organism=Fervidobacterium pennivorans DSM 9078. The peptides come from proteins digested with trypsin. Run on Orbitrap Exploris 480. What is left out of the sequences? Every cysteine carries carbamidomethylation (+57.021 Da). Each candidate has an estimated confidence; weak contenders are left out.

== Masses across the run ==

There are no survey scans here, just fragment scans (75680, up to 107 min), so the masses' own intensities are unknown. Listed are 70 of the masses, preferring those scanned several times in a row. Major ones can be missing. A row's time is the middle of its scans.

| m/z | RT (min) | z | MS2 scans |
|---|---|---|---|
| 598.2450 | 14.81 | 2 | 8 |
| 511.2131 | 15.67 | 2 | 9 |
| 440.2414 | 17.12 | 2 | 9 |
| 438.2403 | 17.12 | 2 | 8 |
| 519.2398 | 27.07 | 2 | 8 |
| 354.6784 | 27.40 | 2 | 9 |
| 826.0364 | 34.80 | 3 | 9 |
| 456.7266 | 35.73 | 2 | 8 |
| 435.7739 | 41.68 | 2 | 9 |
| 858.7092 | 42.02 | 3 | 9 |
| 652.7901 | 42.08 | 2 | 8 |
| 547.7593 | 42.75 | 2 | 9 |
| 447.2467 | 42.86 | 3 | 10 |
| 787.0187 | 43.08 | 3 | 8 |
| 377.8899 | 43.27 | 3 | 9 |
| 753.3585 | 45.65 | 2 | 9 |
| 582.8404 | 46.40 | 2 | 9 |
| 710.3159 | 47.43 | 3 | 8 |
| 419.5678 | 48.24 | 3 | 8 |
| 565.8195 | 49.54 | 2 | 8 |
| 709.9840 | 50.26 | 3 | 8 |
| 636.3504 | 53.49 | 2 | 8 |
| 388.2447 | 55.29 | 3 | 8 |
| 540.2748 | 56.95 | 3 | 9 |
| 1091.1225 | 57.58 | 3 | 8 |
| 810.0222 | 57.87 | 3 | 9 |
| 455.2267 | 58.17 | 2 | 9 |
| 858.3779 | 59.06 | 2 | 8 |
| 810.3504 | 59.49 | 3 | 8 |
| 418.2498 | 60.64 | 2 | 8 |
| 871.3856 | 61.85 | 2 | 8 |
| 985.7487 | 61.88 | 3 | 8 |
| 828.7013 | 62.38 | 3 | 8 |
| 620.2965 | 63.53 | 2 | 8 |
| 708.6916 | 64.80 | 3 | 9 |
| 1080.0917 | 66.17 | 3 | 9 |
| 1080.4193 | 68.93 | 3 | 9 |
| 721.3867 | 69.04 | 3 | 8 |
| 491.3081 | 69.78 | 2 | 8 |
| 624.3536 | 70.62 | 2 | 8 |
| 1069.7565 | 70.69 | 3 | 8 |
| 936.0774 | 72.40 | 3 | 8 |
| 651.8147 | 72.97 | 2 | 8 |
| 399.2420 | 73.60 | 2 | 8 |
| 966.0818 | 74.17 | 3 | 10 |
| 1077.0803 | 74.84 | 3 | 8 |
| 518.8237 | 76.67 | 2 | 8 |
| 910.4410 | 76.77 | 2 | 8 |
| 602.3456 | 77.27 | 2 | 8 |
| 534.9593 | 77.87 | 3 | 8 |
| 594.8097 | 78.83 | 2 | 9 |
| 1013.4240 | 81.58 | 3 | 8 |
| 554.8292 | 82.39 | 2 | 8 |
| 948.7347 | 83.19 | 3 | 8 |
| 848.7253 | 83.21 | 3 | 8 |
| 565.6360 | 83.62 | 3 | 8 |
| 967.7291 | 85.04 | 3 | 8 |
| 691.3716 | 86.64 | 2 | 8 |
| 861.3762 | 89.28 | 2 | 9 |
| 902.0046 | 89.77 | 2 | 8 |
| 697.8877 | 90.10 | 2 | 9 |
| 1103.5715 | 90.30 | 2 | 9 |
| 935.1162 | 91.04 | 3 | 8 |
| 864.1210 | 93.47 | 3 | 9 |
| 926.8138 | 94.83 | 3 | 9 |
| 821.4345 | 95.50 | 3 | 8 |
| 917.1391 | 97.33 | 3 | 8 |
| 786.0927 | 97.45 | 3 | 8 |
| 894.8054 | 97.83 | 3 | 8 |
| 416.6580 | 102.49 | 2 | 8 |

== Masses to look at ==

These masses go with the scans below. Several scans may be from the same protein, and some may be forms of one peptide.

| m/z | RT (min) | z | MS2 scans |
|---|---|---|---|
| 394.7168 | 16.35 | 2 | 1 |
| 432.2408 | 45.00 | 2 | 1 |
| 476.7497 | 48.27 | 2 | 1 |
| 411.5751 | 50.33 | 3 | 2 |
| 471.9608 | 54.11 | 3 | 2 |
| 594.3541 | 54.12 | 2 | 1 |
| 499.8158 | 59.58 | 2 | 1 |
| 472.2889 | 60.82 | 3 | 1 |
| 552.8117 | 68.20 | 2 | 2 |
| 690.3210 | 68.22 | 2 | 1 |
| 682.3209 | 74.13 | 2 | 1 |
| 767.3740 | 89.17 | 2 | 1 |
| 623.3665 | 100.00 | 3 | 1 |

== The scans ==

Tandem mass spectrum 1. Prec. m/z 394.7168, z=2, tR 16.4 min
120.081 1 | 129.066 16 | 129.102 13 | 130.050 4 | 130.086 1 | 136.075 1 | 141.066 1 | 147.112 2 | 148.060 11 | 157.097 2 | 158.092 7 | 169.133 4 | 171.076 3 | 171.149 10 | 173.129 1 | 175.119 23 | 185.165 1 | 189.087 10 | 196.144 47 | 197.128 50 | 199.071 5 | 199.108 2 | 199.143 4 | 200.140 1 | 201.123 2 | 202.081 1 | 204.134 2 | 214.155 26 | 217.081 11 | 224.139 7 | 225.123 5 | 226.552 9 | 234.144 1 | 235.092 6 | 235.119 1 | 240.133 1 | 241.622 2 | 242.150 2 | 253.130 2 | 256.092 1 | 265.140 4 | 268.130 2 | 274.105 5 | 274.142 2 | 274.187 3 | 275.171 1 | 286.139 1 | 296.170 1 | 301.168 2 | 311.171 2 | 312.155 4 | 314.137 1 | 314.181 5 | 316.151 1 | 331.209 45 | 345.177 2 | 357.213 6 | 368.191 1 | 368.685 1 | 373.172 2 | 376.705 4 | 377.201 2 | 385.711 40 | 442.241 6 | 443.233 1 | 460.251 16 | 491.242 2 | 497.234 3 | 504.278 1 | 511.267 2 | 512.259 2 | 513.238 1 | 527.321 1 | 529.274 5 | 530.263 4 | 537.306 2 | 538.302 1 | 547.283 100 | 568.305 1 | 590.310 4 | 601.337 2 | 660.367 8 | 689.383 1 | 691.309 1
Interpretation: QISEGVR (prob. 99%)
Fragment matches: 129.102 = int GV-CO | 157.097 = int GV | 158.092 = y1-NH3 | 173.129 = int IS-CO | 175.119 = y1 | 189.087 = int SE-CO | 199.071 = int SE-H2O | 201.123 = int IS | 214.155 = a2 | 217.081 = int SE | 224.139 = b2-H2O | 225.123 = b2-NH3 | 242.150 = b2 | 256.092 = int SEG-H2O | 265.140 = y5-H2O++ | 268.130 = int EGV-H2O | 274.105 = int SEG | 274.142 = y5++ | 274.187 = y2 | 286.139 = int EGV | 311.171 = b3-H2O | 312.155 = b3-NH3 | 314.181 = y3-NH3 | 331.209 = y3 | 373.172 = int SEGV | 385.711 = prec-H2O++ | 442.241 = y4-H2O | 460.251 = y4 | 497.234 = b5-H2O | 529.274 = y5-H2O | 547.283 = y5 | 660.367 = y6

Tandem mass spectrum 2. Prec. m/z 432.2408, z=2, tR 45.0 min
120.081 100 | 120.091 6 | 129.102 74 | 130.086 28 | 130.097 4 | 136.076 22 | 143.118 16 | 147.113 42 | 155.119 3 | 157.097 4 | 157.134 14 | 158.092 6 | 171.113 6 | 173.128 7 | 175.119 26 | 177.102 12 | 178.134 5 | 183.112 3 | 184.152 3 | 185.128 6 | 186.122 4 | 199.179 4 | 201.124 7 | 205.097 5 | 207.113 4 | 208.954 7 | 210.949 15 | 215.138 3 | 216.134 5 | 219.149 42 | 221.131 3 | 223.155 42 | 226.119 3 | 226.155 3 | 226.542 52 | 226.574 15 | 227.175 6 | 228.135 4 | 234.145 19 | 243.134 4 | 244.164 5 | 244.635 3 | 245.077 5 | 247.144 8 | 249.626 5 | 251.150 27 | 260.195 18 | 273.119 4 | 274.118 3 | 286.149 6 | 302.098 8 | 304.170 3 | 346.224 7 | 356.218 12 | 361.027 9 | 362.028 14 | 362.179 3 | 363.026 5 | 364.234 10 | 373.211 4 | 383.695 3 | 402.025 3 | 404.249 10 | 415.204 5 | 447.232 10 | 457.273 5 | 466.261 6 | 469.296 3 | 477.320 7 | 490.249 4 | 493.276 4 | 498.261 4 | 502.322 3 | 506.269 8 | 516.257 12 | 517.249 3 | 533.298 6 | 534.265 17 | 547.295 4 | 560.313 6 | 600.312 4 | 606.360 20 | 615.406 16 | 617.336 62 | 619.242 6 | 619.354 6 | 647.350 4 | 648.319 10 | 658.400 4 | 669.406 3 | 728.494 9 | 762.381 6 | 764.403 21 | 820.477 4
Interpretation: VFGLGNTR (prob. 99%)
Fragment matches: 120.081 = F immonium | 158.092 = y1-NH3 | 175.119 = y1 | 219.149 = a2 | 228.135 = int GLG | 247.144 = b2 | 273.119 = int GNT | 447.232 = y4 | 560.313 = y5 | 600.312 = y6-NH3 | 617.336 = y6 | 764.403 = y7

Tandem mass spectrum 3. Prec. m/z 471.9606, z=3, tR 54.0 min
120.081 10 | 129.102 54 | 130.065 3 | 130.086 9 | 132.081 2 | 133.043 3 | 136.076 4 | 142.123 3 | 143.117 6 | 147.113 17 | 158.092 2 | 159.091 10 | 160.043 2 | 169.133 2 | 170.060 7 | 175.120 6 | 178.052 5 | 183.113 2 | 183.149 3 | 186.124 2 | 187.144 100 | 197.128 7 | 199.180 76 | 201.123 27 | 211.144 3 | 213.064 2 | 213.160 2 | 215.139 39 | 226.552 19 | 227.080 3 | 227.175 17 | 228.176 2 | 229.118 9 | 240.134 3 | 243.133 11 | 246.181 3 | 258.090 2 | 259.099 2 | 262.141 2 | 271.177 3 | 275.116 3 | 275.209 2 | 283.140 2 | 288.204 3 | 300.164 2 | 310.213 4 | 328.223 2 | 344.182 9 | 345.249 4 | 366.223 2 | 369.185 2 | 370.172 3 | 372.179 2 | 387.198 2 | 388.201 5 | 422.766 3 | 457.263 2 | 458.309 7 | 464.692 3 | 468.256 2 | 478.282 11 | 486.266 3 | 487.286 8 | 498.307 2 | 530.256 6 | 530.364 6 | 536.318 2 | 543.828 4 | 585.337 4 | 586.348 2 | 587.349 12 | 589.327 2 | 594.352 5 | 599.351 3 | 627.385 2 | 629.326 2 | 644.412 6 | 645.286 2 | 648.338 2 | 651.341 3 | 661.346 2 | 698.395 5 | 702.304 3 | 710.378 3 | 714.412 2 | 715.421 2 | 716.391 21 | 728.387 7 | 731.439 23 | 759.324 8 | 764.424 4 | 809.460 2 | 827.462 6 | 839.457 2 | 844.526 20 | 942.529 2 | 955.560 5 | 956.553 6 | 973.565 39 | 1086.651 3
Interpretation: LITIELSNGKVVK (prob. 99%)
Fragment matches: 129.102 = y1-H2O | 130.086 = y1-NH3 | 147.113 = y1 | 199.180 = a2 | 227.175 = b2 | 246.181 = y2 | 300.164 = int NGK | 310.213 = b3-H2O | 328.223 = b3 | 344.182 = int TIE | 345.249 = y3 | 366.223 = y7++ | 387.198 = int SNGK | 422.766 = y8++ | 457.263 = int ITIE | 478.282 = y9-H2O++ | 487.286 = y9++ | 530.364 = y5 | 543.828 = y10++ | 594.352 = y11++ | 627.385 = y6-NH3 | 644.412 = y6 | 714.412 = y7-NH3 | 731.439 = y7 | 844.526 = y8 | 955.560 = y9-H2O | 973.565 = y9 | 1086.651 = y10

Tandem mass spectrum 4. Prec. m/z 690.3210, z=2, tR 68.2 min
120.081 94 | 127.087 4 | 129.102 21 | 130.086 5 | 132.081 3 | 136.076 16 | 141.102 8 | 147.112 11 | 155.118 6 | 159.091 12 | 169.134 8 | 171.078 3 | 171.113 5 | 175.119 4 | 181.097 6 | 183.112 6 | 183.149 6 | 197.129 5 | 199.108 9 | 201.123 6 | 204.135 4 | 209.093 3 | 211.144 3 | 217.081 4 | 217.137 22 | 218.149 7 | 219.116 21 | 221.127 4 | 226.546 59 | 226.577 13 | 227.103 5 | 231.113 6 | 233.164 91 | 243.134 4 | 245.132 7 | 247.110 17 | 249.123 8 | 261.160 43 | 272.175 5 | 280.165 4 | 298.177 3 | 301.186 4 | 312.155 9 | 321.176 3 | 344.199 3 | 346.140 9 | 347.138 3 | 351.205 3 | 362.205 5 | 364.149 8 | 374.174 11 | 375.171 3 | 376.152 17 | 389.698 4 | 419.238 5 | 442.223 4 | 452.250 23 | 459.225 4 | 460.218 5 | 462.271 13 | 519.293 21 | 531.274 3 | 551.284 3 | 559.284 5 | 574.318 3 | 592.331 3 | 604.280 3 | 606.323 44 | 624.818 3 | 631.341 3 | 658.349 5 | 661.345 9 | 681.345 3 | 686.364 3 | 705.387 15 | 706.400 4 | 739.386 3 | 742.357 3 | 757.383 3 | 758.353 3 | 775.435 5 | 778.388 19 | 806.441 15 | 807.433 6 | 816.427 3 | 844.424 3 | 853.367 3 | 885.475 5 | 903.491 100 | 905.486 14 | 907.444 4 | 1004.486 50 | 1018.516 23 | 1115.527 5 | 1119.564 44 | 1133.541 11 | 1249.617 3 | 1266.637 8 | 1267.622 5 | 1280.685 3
Interpretation: M(+15.99)VEPEPFDRPF (prob. 45%)
Fragment matches: 120.081 = F immonium | 183.112 = b2-CH4SO | 219.116 = a2 | 247.110 = b2 | 312.155 = b3-CH4SO | 374.174 = int EPF | 376.152 = b3 | 389.698 = y6++ | 419.238 = y3 | 681.345 = y5 | 742.357 = int PEPFDR | 778.388 = y6 | 907.444 = y7 | 1004.486 = y8 | 1115.527 = y9-H2O | 1133.541 = y9

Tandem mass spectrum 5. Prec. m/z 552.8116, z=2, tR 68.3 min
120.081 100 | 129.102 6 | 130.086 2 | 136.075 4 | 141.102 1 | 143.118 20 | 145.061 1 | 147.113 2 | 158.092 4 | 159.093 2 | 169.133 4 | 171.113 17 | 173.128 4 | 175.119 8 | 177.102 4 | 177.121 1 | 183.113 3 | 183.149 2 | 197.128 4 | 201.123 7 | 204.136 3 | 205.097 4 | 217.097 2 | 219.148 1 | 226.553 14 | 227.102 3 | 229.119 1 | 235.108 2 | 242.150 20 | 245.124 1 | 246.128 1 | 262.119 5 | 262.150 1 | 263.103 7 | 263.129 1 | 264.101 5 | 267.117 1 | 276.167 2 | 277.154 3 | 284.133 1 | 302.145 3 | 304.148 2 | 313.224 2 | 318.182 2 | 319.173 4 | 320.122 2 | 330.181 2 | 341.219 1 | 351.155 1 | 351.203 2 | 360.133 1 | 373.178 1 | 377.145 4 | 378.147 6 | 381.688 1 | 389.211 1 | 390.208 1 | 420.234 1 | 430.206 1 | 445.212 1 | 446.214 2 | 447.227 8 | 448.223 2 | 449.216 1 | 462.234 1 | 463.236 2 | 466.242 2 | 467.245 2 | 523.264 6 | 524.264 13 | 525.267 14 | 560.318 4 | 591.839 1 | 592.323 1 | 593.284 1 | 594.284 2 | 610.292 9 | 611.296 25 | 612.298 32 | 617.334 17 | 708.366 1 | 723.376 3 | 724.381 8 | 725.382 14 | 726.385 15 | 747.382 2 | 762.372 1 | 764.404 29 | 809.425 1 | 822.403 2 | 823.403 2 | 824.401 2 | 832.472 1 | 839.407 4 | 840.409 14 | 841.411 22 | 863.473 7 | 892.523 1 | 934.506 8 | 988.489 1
Against scan 2, the neutral mass is about 241.14 Da heavier. The peaks in common include scan 2's y1, y4, y5, y6 and y7.
Interpretation: GIAVFGLGNTR (prob. 99%)
Fragment matches: 120.081 = F immonium | 143.118 = a2 | 158.092 = y1-NH3 | 171.113 = b2 | 175.119 = y1 | 177.102 = int FG-CO | 205.097 = int FG | 242.150 = b3 | 276.167 = y2 | 313.224 = a4 | 318.182 = int AVF | 341.219 = b4 | 373.178 = y3-NH3 | 390.208 = y3 | 430.206 = y4-NH3 | 447.227 = y4 | 560.318 = y5 | 617.334 = y6 | 747.382 = y7-NH3 | 764.404 = y7 | 863.473 = y8 | 934.506 = y9

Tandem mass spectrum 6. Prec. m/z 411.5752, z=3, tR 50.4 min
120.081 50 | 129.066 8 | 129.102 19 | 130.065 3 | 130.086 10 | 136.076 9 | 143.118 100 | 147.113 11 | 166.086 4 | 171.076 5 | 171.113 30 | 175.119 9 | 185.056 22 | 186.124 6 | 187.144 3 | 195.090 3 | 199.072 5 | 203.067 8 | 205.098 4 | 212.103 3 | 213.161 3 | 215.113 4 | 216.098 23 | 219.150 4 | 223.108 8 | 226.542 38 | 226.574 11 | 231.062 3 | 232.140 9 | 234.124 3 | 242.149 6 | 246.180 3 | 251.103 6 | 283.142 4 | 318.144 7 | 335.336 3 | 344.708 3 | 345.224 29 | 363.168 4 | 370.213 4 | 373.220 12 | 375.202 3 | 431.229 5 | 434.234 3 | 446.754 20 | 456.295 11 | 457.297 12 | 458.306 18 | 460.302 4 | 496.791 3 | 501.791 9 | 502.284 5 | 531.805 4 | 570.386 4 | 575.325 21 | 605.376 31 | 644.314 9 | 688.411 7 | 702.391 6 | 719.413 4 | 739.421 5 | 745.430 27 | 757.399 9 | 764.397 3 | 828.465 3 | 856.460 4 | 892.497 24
Relative to scan 5, the neutral mass is about 128.10 Da heavier. Shared peaks include scan 5's b2 and b3. Shifted by that mass: scan 5's y4 to 575.325 (y5 here), y5 to 688.411 (y6 here), y6 to 745.430 (y7 here), y7 to 892.497 (y8 here).
Interpretation: GIAVFGLGNTRK (prob. 99%)
Fragment matches: 120.081 = F immonium | 129.102 = y1-H2O | 130.086 = y1-NH3 | 143.118 = a2 | 147.113 = y1 | 171.113 = b2 | 205.098 = int FG | 216.098 = int NT | 242.149 = b3 | 344.708 = y6++ | 373.220 = y7++ | 375.202 = int AVFG | 446.754 = y8++ | 531.805 = y10++ | 575.325 = y5 | 688.411 = y6 | 745.430 = y7 | 892.497 = y8

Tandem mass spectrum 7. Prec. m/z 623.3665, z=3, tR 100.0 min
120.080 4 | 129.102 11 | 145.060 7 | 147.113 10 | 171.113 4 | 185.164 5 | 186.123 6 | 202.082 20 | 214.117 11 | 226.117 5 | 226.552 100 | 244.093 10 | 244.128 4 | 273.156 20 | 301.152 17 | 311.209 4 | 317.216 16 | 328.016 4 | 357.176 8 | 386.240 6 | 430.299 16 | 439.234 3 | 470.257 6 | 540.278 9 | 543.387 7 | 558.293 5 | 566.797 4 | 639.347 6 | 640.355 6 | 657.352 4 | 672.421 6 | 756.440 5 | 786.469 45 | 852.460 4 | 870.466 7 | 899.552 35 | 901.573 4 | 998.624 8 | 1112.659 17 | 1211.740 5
Interpretation: SGGVLGSVVNVINEIIGIK (prob. 99%)
Fragment matches: 129.102 = y1-H2O | 145.060 = b2 | 147.113 = y1 | 171.113 = int LG | 186.123 = int VN-CO | 202.082 = b3 | 214.117 = int VN | 226.117 = int GSV-H2O | 244.093 = int NE | 244.128 = int GSV | 273.156 = a4 | 301.152 = b4 | 317.216 = y3 | 357.176 = int INE | 430.299 = y4 | 470.257 = int INEI | 540.278 = b7-H2O | 543.387 = y5 | 558.293 = b7 | 639.347 = b8-H2O | 657.352 = b8 | 672.421 = y6 | 786.469 = y7 | 852.460 = b10-H2O | 870.466 = b10 | 899.552 = y8 | 998.624 = y9 | 1112.659 = y10 | 1211.740 = y11

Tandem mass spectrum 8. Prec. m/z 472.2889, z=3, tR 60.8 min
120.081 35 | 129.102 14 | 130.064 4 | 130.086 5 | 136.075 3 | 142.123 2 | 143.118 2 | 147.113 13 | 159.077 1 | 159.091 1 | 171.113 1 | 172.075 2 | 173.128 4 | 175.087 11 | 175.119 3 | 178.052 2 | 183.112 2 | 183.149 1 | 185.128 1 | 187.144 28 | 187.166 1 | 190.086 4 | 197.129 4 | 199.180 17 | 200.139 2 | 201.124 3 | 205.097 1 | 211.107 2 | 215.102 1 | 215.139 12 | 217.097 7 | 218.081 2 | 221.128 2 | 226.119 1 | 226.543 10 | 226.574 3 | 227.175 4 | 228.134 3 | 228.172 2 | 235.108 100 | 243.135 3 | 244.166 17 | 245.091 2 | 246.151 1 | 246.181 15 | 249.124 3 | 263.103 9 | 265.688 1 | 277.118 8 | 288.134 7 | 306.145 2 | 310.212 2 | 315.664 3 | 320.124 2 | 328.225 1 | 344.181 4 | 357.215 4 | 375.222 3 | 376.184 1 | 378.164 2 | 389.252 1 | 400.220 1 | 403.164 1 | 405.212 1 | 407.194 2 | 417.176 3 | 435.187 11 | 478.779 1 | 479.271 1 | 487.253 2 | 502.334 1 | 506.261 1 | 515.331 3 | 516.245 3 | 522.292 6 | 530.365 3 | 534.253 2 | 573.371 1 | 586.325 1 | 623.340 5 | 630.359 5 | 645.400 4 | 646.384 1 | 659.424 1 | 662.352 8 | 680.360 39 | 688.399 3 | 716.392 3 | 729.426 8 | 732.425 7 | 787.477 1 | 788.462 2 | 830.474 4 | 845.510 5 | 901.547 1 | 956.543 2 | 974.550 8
Relative to scan 3, this peptide measures about 0.98 Da heavier. The peaks in common include scan 3's b2, b3, y1, y2 and y5. Moved by the same mass: that scan's y6 to 645.400, y7 to 732.425, y8 to 845.510, y9 to 974.550.
Interpretation: LITIELSN(+0.98)GKVVK (prob. 99%)
Fragment matches: 129.102 = y1-H2O | 130.086 = y1-NH3 | 147.113 = y1 | 173.128 = y3++ | 199.180 = a2 | 227.175 = b2 | 228.172 = y2-H2O | 246.181 = y2 | 265.688 = y5++ | 310.212 = b3-H2O | 328.225 = b3 | 478.779 = y9-H2O++ | 479.271 = y9-NH3++ | 530.365 = y5 | 645.400 = y6 | 732.425 = y7 | 845.510 = y8 | 956.543 = y9-H2O | 974.550 = y9

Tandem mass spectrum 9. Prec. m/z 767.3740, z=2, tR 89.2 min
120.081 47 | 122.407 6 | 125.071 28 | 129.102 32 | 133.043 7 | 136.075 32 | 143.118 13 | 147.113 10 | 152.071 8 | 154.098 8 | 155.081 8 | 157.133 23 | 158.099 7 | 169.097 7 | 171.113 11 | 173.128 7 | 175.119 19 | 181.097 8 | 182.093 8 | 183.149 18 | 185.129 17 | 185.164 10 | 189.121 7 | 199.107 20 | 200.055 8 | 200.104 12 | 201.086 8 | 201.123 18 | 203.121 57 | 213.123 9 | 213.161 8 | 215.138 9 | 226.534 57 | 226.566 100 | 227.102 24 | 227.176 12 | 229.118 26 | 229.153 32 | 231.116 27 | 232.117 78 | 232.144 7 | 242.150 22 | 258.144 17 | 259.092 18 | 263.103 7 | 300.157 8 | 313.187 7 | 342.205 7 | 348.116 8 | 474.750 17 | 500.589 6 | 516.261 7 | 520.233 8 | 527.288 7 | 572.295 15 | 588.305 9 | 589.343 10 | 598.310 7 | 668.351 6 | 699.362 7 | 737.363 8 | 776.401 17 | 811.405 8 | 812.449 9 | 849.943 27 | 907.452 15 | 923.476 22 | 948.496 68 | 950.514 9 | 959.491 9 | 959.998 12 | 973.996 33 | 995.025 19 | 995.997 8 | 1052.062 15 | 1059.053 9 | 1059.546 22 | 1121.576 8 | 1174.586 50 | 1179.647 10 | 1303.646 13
Interpretation: MVEPEPFDRPFGL (prob. 70%)
Fragment matches: 120.081 = F immonium | 171.113 = y2-H2O | 189.121 = y2 | 203.121 = a2 | 231.116 = b2 | 474.750 = y8++ | 589.343 = y5 | 948.496 = y8 | 1174.586 = y10 | 1303.646 = y11

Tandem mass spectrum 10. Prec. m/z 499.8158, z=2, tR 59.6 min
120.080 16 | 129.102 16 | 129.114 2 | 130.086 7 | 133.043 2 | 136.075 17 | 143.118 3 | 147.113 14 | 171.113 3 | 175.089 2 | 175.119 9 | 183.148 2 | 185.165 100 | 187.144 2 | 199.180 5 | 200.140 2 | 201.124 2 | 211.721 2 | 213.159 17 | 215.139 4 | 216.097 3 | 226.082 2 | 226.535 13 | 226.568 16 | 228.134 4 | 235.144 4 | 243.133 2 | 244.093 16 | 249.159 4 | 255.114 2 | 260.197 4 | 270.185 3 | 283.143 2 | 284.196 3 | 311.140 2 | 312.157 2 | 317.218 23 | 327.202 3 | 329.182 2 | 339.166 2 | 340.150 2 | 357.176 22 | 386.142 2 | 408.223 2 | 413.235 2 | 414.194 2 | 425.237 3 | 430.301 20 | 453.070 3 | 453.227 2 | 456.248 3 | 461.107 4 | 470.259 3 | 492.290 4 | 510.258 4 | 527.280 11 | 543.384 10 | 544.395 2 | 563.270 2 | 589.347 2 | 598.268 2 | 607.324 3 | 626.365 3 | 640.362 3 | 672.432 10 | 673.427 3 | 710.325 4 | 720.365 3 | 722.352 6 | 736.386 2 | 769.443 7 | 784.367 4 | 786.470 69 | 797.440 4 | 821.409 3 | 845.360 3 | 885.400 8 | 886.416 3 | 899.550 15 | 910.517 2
Interpretation: VINEIIGIK (prob. 50%) or VINELIGIK (prob. 50%)
I/L variants: identical fragment masses.
Fragment matches for the first candidate: 129.102 = y1-H2O | 130.086 = y1-NH3 | 143.118 = int IG-CO | 147.113 = y1 | 171.113 = int IG | 185.165 = a2 | 200.140 = int IN-CO | 213.159 = b2 | 215.139 = int EI-CO | 216.097 = int NE-CO | 226.082 = int NE-H2O | 228.134 = int IN | 243.133 = int EI | 244.093 = int NE | 260.197 = y2 | 284.196 = int IIG | 317.218 = y3 | 327.202 = b3 | 339.166 = int INE-H2O | 357.176 = int INE | 430.301 = y4 | 456.248 = b4 | 470.259 = int INEI | 543.384 = y5 | 672.432 = y6 | 769.443 = y7-NH3 | 786.470 = y7 | 899.550 = y8

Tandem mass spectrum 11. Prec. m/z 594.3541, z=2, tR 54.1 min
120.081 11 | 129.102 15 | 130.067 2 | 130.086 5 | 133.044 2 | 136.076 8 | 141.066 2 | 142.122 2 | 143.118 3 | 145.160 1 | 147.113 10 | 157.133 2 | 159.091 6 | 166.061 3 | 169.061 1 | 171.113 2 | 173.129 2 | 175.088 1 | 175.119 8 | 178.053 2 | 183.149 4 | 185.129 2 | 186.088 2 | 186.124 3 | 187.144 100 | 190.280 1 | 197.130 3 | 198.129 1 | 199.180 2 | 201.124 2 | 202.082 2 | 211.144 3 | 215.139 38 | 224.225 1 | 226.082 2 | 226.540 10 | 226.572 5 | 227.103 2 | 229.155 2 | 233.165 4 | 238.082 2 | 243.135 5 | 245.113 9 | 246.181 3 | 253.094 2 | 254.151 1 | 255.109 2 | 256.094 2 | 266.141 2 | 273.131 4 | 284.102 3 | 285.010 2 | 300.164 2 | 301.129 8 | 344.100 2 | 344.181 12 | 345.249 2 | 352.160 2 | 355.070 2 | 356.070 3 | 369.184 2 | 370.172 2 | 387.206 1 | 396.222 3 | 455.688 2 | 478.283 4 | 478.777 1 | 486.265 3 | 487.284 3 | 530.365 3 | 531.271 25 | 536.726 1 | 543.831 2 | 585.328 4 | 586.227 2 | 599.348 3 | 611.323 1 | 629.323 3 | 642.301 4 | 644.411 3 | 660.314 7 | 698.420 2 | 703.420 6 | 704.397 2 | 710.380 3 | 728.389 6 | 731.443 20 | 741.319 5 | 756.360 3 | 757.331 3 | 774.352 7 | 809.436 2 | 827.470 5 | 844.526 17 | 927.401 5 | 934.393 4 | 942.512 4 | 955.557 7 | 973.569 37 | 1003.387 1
Relative to scan 3, this peptide measures about 226.17 Da lighter. Shared peaks include that scan's y3, y5, y6, y7, y8, y9, y9++ and y10++.
Interpretation: TIELSNGKVVK (prob. 99%)
Fragment matches: 129.102 = y1-H2O | 130.086 = y1-NH3 | 147.113 = y1 | 173.129 = int LS-CO | 186.124 = int GK | 187.144 = a2 | 197.130 = b2-H2O | 201.124 = int LS | 202.082 = int SN | 215.139 = b2 | 229.155 = y2-NH3 | 243.135 = int IE | 246.181 = y2 | 300.164 = int NGK | 344.181 = b3 | 345.249 = y3 | 478.283 = y9-H2O++ | 478.777 = y9-NH3++ | 487.284 = y9++ | 530.365 = y5 | 543.831 = y10++ | 644.411 = y6 | 731.443 = y7 | 844.526 = y8 | 955.557 = y9-H2O | 973.569 = y9

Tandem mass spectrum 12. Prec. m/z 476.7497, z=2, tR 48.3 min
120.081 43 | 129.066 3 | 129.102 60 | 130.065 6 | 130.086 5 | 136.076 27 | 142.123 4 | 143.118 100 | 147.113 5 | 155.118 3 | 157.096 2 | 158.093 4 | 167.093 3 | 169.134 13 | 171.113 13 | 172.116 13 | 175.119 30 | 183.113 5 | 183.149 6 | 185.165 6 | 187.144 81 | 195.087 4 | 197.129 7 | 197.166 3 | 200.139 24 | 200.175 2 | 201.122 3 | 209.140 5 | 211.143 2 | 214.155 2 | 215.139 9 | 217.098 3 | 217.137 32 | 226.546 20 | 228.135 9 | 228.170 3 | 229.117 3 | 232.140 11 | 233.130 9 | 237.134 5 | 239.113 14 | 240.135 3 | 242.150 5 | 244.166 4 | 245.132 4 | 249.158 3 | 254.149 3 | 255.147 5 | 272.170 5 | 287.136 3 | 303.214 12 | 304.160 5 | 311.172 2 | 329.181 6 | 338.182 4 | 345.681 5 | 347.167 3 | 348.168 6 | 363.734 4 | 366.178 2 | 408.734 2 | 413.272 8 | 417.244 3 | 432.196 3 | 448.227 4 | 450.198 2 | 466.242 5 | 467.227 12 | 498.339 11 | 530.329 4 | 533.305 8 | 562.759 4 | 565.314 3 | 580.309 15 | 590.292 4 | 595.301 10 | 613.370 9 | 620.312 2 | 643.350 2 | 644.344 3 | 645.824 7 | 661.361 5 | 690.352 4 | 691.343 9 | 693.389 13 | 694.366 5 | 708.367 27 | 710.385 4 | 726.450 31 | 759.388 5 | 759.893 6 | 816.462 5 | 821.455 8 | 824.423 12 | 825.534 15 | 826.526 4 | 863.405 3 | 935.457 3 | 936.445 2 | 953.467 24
Interpretation: MLQLYER (prob. 99%)
Fragment matches: 136.076 = Y immonium | 158.093 = y1-NH3 | 175.119 = y1 | 217.137 = a2 | 245.132 = b2 | 287.136 = y2-NH3 | 304.160 = y2 | 345.681 = y5-H2O++ | 450.198 = y3-NH3 | 467.227 = y3 | 580.309 = y4 | 690.352 = y5-H2O | 691.343 = y5-NH3 | 708.367 = y5 | 821.455 = y6

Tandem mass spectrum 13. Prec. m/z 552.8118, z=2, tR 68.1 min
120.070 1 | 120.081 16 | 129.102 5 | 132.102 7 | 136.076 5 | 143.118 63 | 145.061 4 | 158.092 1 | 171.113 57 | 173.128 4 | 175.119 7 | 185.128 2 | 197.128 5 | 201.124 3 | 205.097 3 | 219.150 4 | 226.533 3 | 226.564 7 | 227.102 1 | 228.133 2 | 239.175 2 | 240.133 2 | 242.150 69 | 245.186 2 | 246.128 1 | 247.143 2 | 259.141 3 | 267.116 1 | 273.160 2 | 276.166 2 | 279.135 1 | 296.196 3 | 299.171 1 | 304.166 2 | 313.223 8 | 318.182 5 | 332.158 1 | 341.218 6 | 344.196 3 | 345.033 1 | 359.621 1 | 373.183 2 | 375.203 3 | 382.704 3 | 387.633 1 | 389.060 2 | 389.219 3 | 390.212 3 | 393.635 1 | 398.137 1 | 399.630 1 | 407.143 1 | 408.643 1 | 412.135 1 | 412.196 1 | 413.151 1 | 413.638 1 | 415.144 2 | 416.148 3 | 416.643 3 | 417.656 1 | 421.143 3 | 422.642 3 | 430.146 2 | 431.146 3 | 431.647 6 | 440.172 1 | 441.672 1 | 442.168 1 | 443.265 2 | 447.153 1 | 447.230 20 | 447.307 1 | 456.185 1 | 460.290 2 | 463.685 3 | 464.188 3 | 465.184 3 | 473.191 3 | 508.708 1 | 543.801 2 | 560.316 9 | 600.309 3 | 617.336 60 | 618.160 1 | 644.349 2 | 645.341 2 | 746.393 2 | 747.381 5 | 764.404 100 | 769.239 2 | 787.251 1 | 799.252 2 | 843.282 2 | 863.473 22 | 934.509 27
Same precursor as scan 5 and at about the same time. Shared peaks include scan 5's y2, y3, y4, y5, y6, y7, y8 and y9.
Interpretation: GIAVFGLGNTR (prob. 99%)
Fragment matches: 120.081 = F immonium | 143.118 = a2 | 158.092 = y1-NH3 | 171.113 = b2 | 175.119 = y1 | 185.128 = int IA | 205.097 = int FG | 219.150 = int VF-CO | 228.133 = int GLG | 242.150 = b3 | 247.143 = int VF | 259.141 = y2-NH3 | 276.166 = y2 | 304.166 = int VFG | 313.223 = a4 | 318.182 = int AVF | 341.218 = b4 | 373.183 = y3-NH3 | 375.203 = int AVFG | 382.704 = y7++ | 390.212 = y3 | 447.230 = y4 | 543.801 = prec-H2O++ | 560.316 = y5 | 600.309 = y6-NH3 | 617.336 = y6 | 746.393 = y7-H2O | 747.381 = y7-NH3 | 764.404 = y7 | 863.473 = y8 | 934.509 = y9

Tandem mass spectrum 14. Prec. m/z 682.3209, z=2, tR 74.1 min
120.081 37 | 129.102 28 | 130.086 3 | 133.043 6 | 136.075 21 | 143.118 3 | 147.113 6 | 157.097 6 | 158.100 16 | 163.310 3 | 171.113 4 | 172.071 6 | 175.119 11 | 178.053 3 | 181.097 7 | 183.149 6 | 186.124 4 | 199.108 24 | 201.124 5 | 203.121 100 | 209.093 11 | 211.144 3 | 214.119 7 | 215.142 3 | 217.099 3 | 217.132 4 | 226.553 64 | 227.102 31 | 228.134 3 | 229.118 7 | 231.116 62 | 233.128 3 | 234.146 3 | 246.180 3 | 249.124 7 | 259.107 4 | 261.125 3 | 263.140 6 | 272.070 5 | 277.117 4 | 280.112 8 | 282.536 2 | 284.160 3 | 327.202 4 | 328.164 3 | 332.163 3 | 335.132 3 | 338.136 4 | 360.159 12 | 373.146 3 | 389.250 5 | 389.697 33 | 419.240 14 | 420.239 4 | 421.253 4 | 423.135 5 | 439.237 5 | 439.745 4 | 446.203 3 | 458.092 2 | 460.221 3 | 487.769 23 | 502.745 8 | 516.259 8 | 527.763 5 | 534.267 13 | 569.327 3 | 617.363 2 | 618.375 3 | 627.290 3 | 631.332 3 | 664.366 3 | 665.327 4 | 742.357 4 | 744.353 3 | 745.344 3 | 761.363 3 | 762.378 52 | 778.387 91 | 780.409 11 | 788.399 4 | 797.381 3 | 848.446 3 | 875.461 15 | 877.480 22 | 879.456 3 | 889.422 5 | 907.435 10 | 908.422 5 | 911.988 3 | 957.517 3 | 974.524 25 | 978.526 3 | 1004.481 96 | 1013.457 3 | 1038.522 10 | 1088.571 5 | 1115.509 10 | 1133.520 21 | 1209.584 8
Interpretation: MVEPEPFDRPF (prob. 99%)
Fragment matches: 120.081 = F immonium | 199.108 = int EP-CO | 201.124 = int VE-CO | 203.121 = a2 | 209.093 = int EP-H2O | 227.102 = int EP | 229.118 = int VE | 231.116 = b2 | 263.140 = y2 | 332.163 = a3 | 360.159 = b3 | 389.697 = y6++ | 419.240 = y3 | 502.745 = y8++ | 516.259 = y4-H2O | 534.267 = y4 | 761.363 = y6-NH3 | 778.387 = y6 | 889.422 = y7-H2O | 907.435 = y7 | 1004.481 = y8 | 1115.509 = y9-H2O | 1133.520 = y9

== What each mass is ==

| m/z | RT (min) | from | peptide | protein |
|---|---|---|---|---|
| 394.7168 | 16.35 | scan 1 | QISEGVR | Hydrogenase, Fe-only (H9UBT3) |
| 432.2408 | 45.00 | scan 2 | VFGLGNTR | Hydrogenase, Fe-only (H9UBT3) |
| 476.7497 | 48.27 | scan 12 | MLQLYER | Hydrogenase, Fe-only (H9UBT3) |
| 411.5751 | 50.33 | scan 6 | GIAVFGLGNTRK | Hydrogenase, Fe-only (H9UBT3) |
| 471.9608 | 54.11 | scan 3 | LITIELSNGKVVK | Hydrogenase, Fe-only (H9UBT3) |
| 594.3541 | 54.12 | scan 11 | TIELSNGKVVK | Hydrogenase, Fe-only (H9UBT3) |
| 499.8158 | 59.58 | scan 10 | VINEIIGIK (I or L uncertain) | Hydrogenase, Fe-only (H9UBT3) |
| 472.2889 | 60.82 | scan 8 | LITIELSN(+0.98)GKVVK | Hydrogenase, Fe-only (H9UBT3) |
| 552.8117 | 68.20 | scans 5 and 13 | GIAVFGLGNTR | Hydrogenase, Fe-only (H9UBT3) |
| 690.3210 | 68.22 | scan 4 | M(+15.99)VEPEPFDRPF (only a guess) | Hydrogenase, Fe-only (H9UBT3), if the peptide is right |
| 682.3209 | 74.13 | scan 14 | MVEPEPFDRPF | Hydrogenase, Fe-only (H9UBT3) |
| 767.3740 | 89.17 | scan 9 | MVEPEPFDRPFGL (uncertain) | Hydrogenase, Fe-only (H9UBT3), if the peptide is right |
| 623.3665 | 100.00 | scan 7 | SGGVLGSVVNVINEIIGIK | Hydrogenase, Fe-only (H9UBT3) |

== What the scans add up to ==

- Scans 1, 2, 3, 5, 6, 7, 8, 10, 11, 12, 13 and 14: 10 peptides of Hydrogenase, Fe-only (Ferpe_0862, H9UBT3). These scans cover residues 389-399, 412-430, 436-467 and 531-537 of its 668 residues. Scans 4 and 9 may belong here too.